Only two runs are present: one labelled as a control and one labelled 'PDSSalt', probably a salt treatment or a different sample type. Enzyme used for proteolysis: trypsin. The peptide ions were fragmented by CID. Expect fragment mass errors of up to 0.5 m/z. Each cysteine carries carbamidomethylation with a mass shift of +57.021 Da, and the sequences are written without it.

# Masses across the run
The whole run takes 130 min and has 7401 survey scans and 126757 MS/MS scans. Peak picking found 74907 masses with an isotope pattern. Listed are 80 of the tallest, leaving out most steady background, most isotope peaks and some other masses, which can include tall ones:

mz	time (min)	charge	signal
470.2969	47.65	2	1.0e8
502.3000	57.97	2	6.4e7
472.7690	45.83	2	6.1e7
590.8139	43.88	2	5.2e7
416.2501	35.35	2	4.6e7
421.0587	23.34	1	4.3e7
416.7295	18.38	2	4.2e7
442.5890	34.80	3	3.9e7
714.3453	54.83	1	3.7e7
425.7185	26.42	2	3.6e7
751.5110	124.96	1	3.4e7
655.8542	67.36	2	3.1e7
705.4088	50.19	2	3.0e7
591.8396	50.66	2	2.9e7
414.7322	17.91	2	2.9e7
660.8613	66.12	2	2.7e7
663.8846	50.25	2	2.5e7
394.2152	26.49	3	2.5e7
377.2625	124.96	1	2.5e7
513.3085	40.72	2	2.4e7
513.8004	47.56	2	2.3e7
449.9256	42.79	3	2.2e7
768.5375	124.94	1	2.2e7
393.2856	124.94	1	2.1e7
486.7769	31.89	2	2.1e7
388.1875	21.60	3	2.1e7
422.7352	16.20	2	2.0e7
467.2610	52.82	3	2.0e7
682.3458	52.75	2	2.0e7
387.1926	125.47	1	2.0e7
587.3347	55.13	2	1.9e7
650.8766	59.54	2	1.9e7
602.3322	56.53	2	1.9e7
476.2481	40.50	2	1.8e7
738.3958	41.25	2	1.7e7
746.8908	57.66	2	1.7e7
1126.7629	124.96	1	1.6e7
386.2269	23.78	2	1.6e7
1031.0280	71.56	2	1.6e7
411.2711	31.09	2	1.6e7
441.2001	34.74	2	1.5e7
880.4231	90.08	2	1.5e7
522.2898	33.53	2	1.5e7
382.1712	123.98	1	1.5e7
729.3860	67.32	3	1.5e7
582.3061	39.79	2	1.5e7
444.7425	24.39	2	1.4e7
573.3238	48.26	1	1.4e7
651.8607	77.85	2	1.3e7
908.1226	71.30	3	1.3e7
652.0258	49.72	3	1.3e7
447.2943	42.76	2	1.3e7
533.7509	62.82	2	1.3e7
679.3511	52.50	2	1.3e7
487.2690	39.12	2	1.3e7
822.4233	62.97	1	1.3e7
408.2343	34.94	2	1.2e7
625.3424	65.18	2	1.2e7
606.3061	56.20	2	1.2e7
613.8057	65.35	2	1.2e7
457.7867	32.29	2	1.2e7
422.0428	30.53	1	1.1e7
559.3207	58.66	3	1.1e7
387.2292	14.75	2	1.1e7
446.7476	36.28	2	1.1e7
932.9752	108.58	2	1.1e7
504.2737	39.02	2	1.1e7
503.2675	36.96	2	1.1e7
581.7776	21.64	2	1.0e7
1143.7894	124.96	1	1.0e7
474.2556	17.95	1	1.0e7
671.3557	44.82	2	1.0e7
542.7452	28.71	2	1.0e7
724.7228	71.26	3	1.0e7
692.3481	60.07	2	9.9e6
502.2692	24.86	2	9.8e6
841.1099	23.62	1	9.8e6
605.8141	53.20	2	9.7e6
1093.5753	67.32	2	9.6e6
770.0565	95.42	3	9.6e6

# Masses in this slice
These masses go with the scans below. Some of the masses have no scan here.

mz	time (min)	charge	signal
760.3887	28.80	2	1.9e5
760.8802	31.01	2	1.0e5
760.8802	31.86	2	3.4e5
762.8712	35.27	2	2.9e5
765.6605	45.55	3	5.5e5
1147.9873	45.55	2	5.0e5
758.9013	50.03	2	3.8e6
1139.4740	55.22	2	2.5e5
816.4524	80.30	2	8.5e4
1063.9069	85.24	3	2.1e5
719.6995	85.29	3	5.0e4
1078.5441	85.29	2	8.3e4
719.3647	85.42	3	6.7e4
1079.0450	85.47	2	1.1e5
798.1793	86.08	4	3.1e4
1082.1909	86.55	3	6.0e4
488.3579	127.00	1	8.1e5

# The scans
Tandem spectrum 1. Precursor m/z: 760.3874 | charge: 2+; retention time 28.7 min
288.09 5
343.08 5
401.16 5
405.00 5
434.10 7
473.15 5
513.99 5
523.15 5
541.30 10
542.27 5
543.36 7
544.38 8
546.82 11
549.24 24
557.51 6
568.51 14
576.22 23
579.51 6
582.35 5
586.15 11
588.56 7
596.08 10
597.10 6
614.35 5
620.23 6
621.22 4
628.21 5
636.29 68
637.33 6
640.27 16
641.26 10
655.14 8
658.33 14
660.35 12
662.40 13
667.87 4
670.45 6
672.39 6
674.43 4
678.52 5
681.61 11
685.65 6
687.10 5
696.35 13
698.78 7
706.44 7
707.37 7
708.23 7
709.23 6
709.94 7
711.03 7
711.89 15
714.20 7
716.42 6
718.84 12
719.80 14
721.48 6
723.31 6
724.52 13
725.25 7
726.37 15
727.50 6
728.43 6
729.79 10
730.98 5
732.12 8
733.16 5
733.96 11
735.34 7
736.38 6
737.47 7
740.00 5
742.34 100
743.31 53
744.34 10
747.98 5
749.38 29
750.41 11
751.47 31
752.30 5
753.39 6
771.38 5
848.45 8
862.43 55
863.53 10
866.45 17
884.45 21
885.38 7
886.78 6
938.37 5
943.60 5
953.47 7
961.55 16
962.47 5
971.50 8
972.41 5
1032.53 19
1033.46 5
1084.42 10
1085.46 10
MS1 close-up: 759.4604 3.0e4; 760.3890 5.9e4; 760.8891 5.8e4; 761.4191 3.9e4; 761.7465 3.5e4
First choice: GTSGGQAVLISGSSNGK
Certainty: confident
Interpreted peaks: 549.24 is y6; 636.29 is y7; 749.38 is y8; 862.43 is y9; 961.55 is y10; 1032.53 is y11; 681.61 is y15^2; 732.12 is y16^2; 658.33 is b8; 771.38 is b9; 884.45 is b10; 971.50 is b11; 541.30 is b7-H2O; 640.27 is b8-H2O; 753.39 is b9-H2O; 866.45 is b10-H2O; 953.47 is b11-H2O; 751.47 is precursor-H2O^2; 637.33 is y7+i; 750.41 is y8+i; 863.53 is y9+i; 885.38 is b10+i; 962.47 is y10+i; 972.41 is b11+i; 1033.46 is y11+i

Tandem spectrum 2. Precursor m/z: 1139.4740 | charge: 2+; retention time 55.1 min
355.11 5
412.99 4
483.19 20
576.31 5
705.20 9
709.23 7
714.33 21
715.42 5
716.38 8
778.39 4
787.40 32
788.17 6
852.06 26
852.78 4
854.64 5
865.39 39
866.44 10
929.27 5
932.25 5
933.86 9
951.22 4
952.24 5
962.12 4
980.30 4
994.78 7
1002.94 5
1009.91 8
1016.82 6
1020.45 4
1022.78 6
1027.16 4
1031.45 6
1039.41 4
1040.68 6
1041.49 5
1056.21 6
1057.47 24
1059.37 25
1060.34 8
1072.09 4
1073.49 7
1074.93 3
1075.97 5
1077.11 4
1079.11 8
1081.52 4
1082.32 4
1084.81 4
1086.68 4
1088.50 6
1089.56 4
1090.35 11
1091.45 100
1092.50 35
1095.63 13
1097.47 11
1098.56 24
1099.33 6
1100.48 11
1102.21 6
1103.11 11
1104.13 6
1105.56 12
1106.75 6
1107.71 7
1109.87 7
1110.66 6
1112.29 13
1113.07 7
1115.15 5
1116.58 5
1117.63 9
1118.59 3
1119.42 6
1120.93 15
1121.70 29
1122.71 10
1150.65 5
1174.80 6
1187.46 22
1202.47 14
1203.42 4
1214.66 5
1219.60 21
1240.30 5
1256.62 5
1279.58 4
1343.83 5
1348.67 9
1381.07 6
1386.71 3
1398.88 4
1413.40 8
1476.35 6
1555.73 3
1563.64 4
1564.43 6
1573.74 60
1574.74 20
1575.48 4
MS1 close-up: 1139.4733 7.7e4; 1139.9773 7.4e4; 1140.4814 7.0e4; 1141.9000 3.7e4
First choice: (-17.03)-QDGEYEPQEQPEPDTDYVR
Certainty: confident
Interpreted peaks: 865.39 is y7; 1091.45 is y9; 1219.60 is y10; 1348.67 is y11; 1573.74 is y13; 787.40 is y13^2; 852.06 is y14^2; 933.86 is y15^2; 576.31 is b5; 705.20 is b6; 1059.37 is b9; 1187.46 is b10; 1073.49 is y9-H2O; 1202.47 is y10-NH3; 1555.73 is y13-H2O; 866.44 is y7+i; 1060.34 is b9+i; 1092.50 is y9+i; 1203.42 is y10-NH3+i; 1574.74 is y13+i

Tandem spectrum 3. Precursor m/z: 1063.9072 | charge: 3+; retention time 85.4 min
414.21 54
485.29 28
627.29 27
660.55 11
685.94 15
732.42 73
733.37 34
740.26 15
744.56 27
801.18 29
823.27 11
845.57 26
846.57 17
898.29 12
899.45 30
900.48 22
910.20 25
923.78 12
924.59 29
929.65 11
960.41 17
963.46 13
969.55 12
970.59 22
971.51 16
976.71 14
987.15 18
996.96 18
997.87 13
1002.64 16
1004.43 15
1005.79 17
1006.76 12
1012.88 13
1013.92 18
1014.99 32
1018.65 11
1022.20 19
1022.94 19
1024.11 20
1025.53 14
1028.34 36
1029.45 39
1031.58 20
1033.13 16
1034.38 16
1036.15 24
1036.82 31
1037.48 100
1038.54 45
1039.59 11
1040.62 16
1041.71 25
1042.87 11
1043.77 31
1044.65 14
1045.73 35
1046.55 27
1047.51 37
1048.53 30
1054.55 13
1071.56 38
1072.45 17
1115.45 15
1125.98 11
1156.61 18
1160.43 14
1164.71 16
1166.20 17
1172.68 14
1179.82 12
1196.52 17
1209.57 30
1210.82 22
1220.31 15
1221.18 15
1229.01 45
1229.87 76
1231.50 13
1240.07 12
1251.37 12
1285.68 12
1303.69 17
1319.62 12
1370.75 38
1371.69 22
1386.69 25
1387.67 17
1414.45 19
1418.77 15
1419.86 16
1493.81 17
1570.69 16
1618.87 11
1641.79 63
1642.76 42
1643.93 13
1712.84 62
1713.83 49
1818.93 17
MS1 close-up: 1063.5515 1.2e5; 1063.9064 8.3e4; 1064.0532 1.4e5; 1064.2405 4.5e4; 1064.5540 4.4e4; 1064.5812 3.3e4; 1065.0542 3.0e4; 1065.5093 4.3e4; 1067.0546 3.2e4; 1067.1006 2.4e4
First choice: IVLAASGVDHNELVSIAEPLLSDIPTATGTGK as its M+1 isotope
Certainty: fairly confident
Interpreted peaks: 732.42 is y8; 960.41 is y10; 1047.51 is y11; 1160.43 is y12; 1370.75 is y14; 685.94 is y14^2; 1570.69 is y16; 1240.07 is y24^2; 963.46 is b10; 1319.62 is b13; 660.55 is b13^2; 1418.77 is b14; 1618.87 is b16; 1818.93 is b18; 910.20 is b18^2; 1014.99 is b20^2; 1071.56 is b21^2; 1115.45 is b22^2; 1172.68 is b23^2; 1229.01 is b24^2; 1414.45 is b28^2; 1220.31 is b24-H2O^2; 845.57 is y9 or b17^2; 733.37 is y8+i; 1048.53 is y11+i; 1371.69 is y14+i; 1419.86 is b14+i

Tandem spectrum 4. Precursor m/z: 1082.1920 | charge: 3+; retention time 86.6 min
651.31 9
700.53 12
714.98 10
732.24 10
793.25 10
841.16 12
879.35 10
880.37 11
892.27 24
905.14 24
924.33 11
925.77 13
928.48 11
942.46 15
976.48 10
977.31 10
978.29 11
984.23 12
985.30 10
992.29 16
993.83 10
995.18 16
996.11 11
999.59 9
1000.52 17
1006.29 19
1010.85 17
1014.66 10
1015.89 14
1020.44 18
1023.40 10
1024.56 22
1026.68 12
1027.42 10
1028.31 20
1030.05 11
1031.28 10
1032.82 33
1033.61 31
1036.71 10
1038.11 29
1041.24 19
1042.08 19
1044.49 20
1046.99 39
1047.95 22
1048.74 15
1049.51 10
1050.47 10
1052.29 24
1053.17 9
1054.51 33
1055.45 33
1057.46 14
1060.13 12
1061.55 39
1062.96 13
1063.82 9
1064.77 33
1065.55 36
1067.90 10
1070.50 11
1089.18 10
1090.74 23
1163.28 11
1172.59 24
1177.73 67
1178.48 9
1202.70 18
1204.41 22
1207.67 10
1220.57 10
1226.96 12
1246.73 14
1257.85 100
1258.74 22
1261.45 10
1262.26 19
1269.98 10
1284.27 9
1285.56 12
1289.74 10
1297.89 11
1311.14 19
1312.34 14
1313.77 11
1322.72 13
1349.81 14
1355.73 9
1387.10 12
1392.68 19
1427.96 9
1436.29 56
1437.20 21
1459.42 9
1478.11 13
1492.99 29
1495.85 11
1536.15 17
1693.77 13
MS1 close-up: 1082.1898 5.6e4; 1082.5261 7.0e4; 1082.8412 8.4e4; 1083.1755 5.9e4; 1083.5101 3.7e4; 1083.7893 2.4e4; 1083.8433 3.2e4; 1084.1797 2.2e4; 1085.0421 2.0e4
First choice: M(+15.99)LISYVDNLPTGDEHGLFYALDLGGTNFR
Certainty: confident
Interpreted peaks: 651.31 is y6; 879.35 is y8; 841.16 is y15^2; 1090.74 is y20^2; 1204.41 is y22^2; 1311.14 is y24^2; 1392.68 is y25^2; 1436.29 is y26^2; 1492.99 is y27^2; 1065.55 is b9; 1297.89 is b23^2

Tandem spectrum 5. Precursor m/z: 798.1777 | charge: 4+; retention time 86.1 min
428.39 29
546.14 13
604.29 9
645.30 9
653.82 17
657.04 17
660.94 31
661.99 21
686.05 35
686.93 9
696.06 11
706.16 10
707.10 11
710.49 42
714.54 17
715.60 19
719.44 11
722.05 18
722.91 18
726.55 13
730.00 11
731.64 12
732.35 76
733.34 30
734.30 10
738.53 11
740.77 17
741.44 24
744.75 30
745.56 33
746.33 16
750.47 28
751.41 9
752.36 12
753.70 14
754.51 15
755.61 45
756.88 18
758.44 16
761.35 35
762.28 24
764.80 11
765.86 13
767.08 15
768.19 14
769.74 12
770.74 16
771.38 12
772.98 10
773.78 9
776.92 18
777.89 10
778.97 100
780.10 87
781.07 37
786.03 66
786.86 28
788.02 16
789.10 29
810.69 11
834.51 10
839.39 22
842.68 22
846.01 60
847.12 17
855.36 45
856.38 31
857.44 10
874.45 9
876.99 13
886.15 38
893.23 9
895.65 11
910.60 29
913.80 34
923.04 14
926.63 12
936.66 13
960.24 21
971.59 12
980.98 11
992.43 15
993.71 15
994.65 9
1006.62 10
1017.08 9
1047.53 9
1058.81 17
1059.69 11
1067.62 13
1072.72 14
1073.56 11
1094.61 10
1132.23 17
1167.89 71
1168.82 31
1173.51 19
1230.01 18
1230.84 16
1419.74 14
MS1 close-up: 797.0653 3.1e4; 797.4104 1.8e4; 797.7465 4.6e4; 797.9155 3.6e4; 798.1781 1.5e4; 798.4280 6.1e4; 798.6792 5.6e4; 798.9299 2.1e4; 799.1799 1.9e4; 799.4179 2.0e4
First choice: IVLAASGVDHDELVSIAEPLLSDIPTATGTGK
Certainty: fairly confident
Interpreted peaks: 732.35 is y8; 1047.53 is y11; 686.05 is y14^2; 786.03 is y16^2; 842.68 is y17^2; 886.15 is y18^2; 604.29 is b12^2; 660.94 is b13^2; 1419.74 is b14; 710.49 is b14^2; 810.69 is b16^2; 846.01 is b17^2; 910.60 is b18^2; 733.34 is y8+i

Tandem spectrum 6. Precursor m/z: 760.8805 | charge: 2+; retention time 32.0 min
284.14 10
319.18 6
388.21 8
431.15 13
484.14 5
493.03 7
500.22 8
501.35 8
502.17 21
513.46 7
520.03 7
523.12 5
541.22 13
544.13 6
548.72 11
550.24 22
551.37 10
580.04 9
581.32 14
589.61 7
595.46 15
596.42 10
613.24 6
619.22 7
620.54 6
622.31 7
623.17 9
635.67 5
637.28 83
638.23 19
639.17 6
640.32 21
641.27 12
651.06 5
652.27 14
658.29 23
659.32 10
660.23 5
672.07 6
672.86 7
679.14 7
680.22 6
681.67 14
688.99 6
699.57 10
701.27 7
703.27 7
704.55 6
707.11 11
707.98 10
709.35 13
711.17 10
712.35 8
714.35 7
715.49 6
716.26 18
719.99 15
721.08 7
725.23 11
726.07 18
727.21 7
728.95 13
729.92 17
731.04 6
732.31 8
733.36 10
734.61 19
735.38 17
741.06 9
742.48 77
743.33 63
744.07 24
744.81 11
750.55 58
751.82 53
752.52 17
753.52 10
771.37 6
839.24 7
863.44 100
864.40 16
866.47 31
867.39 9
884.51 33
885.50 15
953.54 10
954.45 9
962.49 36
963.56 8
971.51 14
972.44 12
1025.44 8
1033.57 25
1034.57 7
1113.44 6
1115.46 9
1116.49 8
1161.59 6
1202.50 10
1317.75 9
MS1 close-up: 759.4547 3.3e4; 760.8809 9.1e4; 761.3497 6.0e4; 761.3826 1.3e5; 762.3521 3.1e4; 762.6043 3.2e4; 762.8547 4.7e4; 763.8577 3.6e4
Relative to scan 1, the neutral mass is about 0.99 Da heavier. Recurring here: scan 1's b8, b9, b10 and b11.
First choice: GTSGGQAVLISGSSN(+0.98)GK
Certainty: confident
Interpreted peaks: 319.18 is y3; 550.24 is y6; 637.28 is y7; 750.55 is y8; 863.44 is y9; 962.49 is y10; 1033.57 is y11; 1161.59 is y12; 581.32 is y12^2; 658.29 is b8; 771.37 is b9; 884.51 is b10; 971.51 is b11; 1115.46 is b13; 1202.50 is b14; 1317.75 is b15; 388.21 is y4-H2O; 619.22 is y7-H2O; 733.36 is y8-NH3; 541.22 is b7-H2O; 640.32 is b8-H2O; 866.47 is b10-H2O; 953.54 is b11-H2O; 732.31 is y8-H2O or y16^2; 751.82 is precursor-H2O^2; 551.37 is y6+i; 638.23 is y7+i; 659.32 is b8+i; 864.40 is y9+i; 867.39 is b10-H2O+i; 885.50 is b10+i; 963.56 is y10+i; 1034.57 is y11+i; 1116.49 is b13+i

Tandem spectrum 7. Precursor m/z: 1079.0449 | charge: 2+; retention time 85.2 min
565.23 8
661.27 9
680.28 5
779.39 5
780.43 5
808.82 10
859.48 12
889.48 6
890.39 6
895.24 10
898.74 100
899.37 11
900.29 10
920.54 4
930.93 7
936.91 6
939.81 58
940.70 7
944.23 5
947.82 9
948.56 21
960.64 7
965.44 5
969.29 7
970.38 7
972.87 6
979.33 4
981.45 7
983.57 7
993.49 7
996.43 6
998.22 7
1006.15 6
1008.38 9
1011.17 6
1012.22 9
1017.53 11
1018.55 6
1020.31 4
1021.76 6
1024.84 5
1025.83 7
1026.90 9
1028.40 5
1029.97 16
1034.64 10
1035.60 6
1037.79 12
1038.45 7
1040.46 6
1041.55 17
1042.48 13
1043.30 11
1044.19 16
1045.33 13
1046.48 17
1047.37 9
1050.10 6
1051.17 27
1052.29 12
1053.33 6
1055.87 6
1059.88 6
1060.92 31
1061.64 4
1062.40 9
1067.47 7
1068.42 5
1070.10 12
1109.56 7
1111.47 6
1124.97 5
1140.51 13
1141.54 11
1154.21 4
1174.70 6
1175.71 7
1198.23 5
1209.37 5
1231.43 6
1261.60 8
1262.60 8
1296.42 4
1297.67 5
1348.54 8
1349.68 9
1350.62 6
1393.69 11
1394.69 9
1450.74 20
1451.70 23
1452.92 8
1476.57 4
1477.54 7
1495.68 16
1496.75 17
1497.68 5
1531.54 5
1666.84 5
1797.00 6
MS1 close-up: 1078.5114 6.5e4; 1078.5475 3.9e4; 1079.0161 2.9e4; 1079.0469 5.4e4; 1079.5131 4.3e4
First choice: FNVPTFGPGVVFDVDYQVR as its M+1 isotope
Certainty: confident
Interpreted peaks: 565.23 is y4; 680.28 is y5; 779.39 is y6; 1041.55 is y8; 1140.51 is y9; 1393.69 is y12; 1450.74 is y13; 898.74 is y16^2; 899.37 is b9-H2O; 1349.68 is a13; 1042.48 is y8+i; 1141.54 is y9+i; 1394.69 is y12+i

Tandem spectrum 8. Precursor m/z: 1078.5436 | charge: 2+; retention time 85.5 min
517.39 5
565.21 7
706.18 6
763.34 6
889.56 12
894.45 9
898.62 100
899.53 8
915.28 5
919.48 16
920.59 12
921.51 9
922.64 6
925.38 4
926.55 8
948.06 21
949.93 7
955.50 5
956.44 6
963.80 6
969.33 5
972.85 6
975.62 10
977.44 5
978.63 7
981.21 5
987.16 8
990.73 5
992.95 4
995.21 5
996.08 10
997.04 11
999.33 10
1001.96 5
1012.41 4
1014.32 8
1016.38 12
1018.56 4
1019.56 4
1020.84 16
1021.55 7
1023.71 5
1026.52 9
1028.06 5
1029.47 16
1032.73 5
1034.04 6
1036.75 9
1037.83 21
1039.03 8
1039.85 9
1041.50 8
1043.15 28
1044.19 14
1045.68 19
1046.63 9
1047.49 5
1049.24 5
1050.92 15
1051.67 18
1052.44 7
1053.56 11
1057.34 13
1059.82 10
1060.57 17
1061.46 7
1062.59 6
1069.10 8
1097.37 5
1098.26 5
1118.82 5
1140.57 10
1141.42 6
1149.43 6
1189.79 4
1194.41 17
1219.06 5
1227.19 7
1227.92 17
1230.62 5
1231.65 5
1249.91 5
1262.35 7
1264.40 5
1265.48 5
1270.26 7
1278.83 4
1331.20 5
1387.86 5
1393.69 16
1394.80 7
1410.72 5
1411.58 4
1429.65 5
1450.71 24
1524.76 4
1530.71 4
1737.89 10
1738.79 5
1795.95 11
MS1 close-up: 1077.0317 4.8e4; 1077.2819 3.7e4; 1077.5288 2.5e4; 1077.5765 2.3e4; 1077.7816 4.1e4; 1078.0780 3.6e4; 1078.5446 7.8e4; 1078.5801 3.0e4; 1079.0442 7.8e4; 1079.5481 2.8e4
First choice: FNVPTFGPGVVFDVDYQVR
Certainty: fairly confident
Interpreted peaks: 565.21 is y4; 894.45 is y7; 1041.50 is y8; 1140.57 is y9; 1393.69 is y12; 1450.71 is y13; 1795.95 is y16; 898.62 is y16^2; 948.06 is y17^2; 763.34 is b7; 1016.38 is b10; 996.08 is y18-H2O^2; 999.33 is b10-NH3; 1737.89 is b16-NH3; 889.56 is y16-H2O^2 or a9; 1141.42 is y9+i; 1394.80 is y12+i; 1738.79 is b16-NH3+i

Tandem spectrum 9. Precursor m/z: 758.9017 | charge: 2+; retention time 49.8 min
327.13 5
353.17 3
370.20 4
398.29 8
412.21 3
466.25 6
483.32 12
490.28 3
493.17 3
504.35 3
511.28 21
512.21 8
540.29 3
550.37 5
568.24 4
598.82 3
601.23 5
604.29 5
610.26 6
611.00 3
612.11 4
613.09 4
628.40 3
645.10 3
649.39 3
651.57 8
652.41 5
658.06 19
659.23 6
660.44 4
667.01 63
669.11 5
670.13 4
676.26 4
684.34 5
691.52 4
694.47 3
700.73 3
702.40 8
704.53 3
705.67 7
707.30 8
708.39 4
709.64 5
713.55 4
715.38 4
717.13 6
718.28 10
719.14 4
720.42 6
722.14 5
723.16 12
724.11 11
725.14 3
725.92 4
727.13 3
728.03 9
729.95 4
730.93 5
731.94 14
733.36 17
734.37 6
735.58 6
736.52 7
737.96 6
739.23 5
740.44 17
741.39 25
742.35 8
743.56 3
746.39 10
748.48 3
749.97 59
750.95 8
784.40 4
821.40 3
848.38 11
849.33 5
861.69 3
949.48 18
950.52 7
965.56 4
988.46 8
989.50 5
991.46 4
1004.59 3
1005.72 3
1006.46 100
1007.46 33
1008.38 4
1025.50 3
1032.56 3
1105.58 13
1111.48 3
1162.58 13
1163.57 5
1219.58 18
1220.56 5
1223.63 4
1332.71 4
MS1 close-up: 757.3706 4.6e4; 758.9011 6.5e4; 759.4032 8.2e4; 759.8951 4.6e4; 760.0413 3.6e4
First choice: LALGGVGTDENTLTR
Certainty: confident
Interpreted peaks: 490.28 is y4; 604.29 is y5; 733.36 is y6; 848.38 is y7; 949.48 is y8; 1006.46 is y9; 1105.58 is y10; 1162.58 is y11; 1219.58 is y12; 1332.71 is y13; 667.01 is y13^2; 412.21 is b5; 511.28 is b6; 568.24 is b7; 784.40 is b9; 715.38 is y6-H2O; 988.46 is y9-H2O; 658.06 is y13-H2O^2; 550.37 is b7-H2O; 1111.48 is b12-NH3; 1223.63 is b13-H2O; 327.13 is a4; 483.32 is a6; 540.29 is a7; 749.97 is precursor-H2O^2; 512.21 is b6+i; 734.37 is y6+i; 849.33 is y7+i; 950.52 is y8+i; 1007.46 is y9+i; 1163.57 is y11+i; 1220.56 is y12+i

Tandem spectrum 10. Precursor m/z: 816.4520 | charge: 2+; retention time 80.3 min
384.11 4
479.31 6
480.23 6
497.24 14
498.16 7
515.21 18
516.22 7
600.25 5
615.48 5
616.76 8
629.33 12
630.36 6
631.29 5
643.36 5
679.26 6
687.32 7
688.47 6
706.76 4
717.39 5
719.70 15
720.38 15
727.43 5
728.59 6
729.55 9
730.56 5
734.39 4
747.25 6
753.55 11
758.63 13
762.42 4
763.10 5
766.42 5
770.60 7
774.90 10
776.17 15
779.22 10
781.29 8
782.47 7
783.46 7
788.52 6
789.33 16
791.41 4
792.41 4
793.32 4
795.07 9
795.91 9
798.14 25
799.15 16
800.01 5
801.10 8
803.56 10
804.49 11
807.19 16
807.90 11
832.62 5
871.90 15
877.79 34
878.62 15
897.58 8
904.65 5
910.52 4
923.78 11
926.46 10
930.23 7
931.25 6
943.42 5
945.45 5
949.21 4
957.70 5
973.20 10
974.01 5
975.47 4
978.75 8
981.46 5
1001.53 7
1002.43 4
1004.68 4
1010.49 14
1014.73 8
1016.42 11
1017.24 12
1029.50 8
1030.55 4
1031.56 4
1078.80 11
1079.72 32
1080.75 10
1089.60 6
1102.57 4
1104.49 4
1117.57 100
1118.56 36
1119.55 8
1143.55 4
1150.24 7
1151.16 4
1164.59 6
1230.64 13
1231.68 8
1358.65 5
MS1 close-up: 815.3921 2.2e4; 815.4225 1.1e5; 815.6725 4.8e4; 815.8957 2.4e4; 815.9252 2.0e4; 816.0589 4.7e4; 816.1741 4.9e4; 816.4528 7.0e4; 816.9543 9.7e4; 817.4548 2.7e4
First choice: SNSLLPYELVEIVR
Certainty: confident
Interpreted peaks: 615.48 is y5; 728.59 is y6; 1117.57 is y9; 1230.64 is y10; 515.21 is b5; 1358.65 is b12; 384.11 is b4-H2O; 497.24 is b5-H2O; 1118.56 is y9+i; 1231.68 is y10+i

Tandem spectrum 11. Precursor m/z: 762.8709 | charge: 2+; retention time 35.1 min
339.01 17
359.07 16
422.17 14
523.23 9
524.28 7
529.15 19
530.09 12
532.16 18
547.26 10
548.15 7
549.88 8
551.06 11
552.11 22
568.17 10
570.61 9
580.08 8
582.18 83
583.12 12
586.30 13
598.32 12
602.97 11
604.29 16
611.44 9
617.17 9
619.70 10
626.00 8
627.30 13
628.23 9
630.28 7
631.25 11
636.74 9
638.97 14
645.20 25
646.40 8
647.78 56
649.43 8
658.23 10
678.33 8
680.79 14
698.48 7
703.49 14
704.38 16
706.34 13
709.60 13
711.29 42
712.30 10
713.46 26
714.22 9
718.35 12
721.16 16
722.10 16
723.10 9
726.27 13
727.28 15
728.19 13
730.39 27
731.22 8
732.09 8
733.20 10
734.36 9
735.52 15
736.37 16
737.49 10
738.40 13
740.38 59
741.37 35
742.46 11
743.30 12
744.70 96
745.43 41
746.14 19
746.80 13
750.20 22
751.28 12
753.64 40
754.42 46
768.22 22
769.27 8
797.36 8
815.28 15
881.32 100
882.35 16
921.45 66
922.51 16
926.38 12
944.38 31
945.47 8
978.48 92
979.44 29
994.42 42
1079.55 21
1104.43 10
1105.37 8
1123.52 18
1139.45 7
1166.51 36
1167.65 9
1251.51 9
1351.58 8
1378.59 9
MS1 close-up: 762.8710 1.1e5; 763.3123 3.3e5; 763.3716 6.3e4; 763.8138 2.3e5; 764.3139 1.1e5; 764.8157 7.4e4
First choice: MVQSTGPSNAEYLK
Certainty: confident
Interpreted peaks: 921.45 is y8; 978.48 is y9; 1079.55 is y10; 1166.51 is y11; 647.78 is y12^2; 359.07 is b3; 547.26 is b5; 604.29 is b6; 1378.59 is b13; 529.15 is b5-H2O; 586.30 is b6-H2O; 753.64 is precursor-H2O^2; 922.51 is y8+i; 979.44 is y9+i; 1167.65 is y11+i

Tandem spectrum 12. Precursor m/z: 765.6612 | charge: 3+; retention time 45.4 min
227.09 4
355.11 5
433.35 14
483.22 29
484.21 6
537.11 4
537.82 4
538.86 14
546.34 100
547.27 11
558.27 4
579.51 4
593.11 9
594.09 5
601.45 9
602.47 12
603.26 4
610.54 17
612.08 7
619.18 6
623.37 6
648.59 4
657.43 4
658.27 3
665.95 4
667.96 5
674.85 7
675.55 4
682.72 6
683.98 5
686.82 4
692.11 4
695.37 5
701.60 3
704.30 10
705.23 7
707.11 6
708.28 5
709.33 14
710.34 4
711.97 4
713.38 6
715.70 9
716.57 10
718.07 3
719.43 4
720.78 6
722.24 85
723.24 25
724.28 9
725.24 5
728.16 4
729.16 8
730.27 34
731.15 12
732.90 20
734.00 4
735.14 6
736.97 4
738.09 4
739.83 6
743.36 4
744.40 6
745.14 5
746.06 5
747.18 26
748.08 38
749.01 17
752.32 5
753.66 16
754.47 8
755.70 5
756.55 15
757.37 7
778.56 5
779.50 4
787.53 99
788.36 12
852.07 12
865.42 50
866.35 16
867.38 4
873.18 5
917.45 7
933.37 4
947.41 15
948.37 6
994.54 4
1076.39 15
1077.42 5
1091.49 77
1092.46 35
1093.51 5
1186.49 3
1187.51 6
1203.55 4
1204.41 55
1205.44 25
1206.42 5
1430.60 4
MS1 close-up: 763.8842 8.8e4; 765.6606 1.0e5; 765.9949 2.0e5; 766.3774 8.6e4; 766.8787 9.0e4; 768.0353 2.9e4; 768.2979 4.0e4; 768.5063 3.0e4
Compared with scan 2, this peptide measures about 17.03 Da heavier. The peaks in common include that scan's y7, y9, y13^2, y14^2 and y15^2. Moved by the same mass: scan 2's b5 to 593.11, b6 to 722.24, b9 to 1076.39, b10 to 1204.41.
First choice: QDGEYEPQEQPEPDTDYVR
Certainty: fairly confident
Interpreted peaks: 865.42 is y7; 433.35 is y7^2; 994.54 is y8; 1091.49 is y9; 546.34 is y9^2; 610.54 is y10^2; 674.85 is y11^2; 787.53 is y13^2; 852.07 is y14^2; 933.37 is y15^2; 593.11 is b5; 722.24 is b6; 947.41 is b8; 1076.39 is b9; 538.86 is b9^2; 1204.41 is b10; 1430.60 is b12; 715.70 is b12^2; 601.45 is y10-H2O^2; 227.09 is b2-NH3; 704.30 is b6-H2O; 1186.49 is b10-H2O; 730.27 is y12-H2O^2 or y12-NH3^2; 723.24 is b6+i; 866.35 is y7+i; 948.37 is b8+i; 1077.42 is b9+i; 1092.46 is y9+i; 1205.44 is b10+i

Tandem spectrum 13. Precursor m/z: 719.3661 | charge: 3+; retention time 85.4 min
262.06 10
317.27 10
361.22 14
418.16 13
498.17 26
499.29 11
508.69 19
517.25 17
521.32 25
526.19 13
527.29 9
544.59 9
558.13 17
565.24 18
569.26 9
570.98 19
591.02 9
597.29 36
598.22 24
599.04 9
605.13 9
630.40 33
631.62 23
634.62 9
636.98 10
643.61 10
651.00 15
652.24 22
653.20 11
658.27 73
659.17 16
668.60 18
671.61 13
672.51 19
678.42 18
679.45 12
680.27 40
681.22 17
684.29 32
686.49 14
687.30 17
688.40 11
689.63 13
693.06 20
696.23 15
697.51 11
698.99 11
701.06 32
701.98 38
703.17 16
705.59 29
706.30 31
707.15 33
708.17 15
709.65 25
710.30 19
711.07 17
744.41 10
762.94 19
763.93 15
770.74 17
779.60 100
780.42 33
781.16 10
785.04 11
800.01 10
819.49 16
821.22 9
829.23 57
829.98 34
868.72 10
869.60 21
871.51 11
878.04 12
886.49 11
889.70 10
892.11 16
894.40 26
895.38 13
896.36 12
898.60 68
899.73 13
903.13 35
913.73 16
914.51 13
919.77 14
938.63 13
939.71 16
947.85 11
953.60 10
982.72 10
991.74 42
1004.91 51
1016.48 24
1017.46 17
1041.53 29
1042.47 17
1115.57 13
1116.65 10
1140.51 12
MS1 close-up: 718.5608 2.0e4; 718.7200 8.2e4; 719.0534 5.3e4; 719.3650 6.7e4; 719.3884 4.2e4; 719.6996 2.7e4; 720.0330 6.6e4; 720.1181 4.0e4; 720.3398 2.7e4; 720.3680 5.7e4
Same neutral mass as scan 8, in a different charge state and at about the same time. The peaks in common include scan 8's b10, y4, y7, y8, y9 and y16^2.
First choice: FNVPTFGPGVVFDVDYQVR
Certainty: confident
Interpreted peaks: 565.24 is y4; 680.27 is y5; 894.40 is y7; 1041.53 is y8; 1140.51 is y9; 570.98 is y9^2; 697.51 is y12^2; 898.60 is y16^2; 1004.91 is y18^2; 262.06 is b2; 361.22 is b3; 706.30 is b6; 1016.48 is b10; 508.69 is b10^2; 1115.57 is b11; 878.04 is b16^2; 991.74 is b18^2; 681.22 is y5+i; 895.38 is y7+i; 1017.46 is b10+i; 1042.47 is y8+i; 1116.65 is b11+i

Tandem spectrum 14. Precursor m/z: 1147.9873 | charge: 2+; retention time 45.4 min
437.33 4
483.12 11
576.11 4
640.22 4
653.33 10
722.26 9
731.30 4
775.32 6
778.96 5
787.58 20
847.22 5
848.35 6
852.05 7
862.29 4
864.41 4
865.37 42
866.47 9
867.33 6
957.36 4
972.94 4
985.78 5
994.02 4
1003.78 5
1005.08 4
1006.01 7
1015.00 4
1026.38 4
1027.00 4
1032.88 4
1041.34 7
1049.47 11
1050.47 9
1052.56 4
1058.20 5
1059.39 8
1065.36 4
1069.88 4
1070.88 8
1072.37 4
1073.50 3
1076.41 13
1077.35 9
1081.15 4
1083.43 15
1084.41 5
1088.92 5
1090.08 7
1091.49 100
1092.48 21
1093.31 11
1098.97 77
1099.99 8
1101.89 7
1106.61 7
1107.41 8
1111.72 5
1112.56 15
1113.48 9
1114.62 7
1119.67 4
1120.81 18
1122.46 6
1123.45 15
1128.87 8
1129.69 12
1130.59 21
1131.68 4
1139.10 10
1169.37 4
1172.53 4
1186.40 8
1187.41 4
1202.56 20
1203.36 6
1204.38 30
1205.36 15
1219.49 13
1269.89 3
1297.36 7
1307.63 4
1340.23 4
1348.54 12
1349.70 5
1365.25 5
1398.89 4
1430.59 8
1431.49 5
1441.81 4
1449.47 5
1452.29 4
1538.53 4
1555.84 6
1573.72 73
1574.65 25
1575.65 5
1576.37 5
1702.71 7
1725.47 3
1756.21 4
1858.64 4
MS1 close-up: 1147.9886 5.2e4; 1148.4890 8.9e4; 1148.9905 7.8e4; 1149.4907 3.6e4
The same neutral mass as scan 12, in a different charge state and at about the same time. Recurring here: that scan's b6, b9, b10, b12, y7, y9 and y13^2.
First choice: QDGEYEPQEQPEPDTDYVR
Certainty: confident
Interpreted peaks: 437.33 is y3; 653.33 is y5; 865.37 is y7; 1091.49 is y9; 1219.49 is y10; 1348.54 is y11; 1573.72 is y13; 787.58 is y13^2; 1702.71 is y14; 1026.38 is y17^2; 722.26 is b6; 1076.41 is b9; 1204.38 is b10; 1430.59 is b12; 1858.64 is b16; 848.35 is y7-NH3; 1202.56 is y10-NH3; 576.11 is b5-NH3; 1059.39 is b9-NH3; 1186.40 is b10-H2O; 1139.10 is precursor-H2O^2; 866.47 is y7+i; 1077.35 is b9+i; 1092.48 is y9+i; 1203.36 is y10-NH3+i; 1205.36 is b10+i; 1349.70 is y11+i; 1431.49 is b12+i; 1574.65 is y13+i

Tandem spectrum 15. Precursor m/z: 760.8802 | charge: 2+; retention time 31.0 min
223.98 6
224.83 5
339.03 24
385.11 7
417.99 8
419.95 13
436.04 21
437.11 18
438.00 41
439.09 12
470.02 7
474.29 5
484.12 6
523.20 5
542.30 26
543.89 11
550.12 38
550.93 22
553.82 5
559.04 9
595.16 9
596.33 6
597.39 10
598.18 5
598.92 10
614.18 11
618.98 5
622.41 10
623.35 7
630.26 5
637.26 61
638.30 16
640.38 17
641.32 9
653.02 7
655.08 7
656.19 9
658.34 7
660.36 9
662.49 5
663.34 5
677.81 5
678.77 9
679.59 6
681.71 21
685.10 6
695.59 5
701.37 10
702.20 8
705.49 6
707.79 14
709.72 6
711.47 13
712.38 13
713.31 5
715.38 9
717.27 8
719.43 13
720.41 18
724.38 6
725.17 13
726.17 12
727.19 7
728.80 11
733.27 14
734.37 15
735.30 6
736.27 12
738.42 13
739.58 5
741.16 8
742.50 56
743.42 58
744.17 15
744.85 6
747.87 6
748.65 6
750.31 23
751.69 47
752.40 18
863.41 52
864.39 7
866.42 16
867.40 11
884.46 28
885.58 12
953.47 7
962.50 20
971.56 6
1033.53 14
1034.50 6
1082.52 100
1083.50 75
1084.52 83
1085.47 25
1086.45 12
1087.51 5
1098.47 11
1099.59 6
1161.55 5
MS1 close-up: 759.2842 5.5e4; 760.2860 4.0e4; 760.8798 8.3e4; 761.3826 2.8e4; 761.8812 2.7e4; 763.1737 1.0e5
The same precursor as scan 6. The peaks in common include scan 6's b11, y6, y7, y8, y9, y10, y11 and y12.
First choice: GTSGGQAVLISGSSN(+0.98)GK
Certainty: leaning
Interpreted peaks: 550.12 is y6; 637.26 is y7; 750.31 is y8; 863.41 is y9; 962.50 is y10; 1033.53 is y11; 1161.55 is y12; 658.34 is b8; 884.46 is b10; 971.56 is b11; 733.27 is y8-NH3; 866.42 is b10-H2O; 953.47 is b11-H2O; 1098.47 is b13-NH3; 630.26 is a8; 751.69 is precursor-H2O^2; 638.30 is y7+i; 864.39 is y9+i; 885.58 is b10+i; 1034.50 is y11+i; 1099.59 is b13-NH3+i

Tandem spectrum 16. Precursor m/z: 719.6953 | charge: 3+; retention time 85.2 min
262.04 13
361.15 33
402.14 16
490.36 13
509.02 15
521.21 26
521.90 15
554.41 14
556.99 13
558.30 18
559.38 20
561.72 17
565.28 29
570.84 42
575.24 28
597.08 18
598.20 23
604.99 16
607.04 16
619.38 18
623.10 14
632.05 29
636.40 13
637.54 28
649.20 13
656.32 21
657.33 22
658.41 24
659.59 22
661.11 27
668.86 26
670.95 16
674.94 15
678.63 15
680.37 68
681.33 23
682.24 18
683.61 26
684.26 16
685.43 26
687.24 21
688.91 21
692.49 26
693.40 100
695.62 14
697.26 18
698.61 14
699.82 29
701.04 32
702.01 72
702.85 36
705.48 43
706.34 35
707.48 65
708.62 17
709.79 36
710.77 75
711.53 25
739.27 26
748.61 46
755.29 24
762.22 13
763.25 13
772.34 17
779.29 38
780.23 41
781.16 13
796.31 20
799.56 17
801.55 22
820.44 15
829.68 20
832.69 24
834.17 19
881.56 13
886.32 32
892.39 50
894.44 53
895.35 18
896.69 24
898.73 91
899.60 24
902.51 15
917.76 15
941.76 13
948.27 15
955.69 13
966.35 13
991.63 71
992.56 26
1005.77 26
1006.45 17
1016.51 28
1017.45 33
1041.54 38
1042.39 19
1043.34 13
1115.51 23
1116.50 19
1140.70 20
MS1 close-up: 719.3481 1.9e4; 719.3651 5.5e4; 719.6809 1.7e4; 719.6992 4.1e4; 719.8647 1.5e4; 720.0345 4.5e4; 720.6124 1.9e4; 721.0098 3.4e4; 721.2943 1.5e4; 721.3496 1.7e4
First choice: FNVPTFGPGVVFDVDYQVR as its M+1 isotope
Certainty: fairly confident
Interpreted peaks: 402.14 is y3; 565.28 is y4; 680.37 is y5; 779.29 is y6; 894.44 is y7; 1041.54 is y8; 570.84 is y9^2; 697.26 is y12^2; 799.56 is y14^2; 898.73 is y16^2; 262.04 is b2; 361.15 is b3; 1016.51 is b10; 509.02 is b10^2; 1115.51 is b11; 558.30 is b11^2; 632.05 is b12^2; 991.63 is b18^2; 681.33 is y5+i; 895.35 is y7+i; 1042.39 is y8+i; 1116.50 is b11+i

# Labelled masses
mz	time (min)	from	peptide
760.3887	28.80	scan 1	GTSGGQAVLISGSSNGK
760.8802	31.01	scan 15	GTSGGQAVLISGSSN(+0.98)GK (uncertain)
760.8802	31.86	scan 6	GTSGGQAVLISGSSN(+0.98)GK
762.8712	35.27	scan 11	MVQSTGPSNAEYLK
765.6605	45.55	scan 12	QDGEYEPQEQPEPDTDYVR
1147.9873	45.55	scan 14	QDGEYEPQEQPEPDTDYVR
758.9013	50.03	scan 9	LALGGVGTDENTLTR
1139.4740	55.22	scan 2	(-17.03)-QDGEYEPQEQPEPDTDYVR
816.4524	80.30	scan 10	SNSLLPYELVEIVR
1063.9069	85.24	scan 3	IVLAASGVDHNELVSIAEPLLSDIPTATGTGK as its M+1 isotope
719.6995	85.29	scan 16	FNVPTFGPGVVFDVDYQVR as its M+1 isotope
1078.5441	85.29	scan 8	FNVPTFGPGVVFDVDYQVR
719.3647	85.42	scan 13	FNVPTFGPGVVFDVDYQVR
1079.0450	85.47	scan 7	FNVPTFGPGVVFDVDYQVR as its M+1 isotope
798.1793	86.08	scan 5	IVLAASGVDHDELVSIAEPLLSDIPTATGTGK
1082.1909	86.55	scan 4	M(+15.99)LISYVDNLPTGDEHGLFYALDLGGTNFR
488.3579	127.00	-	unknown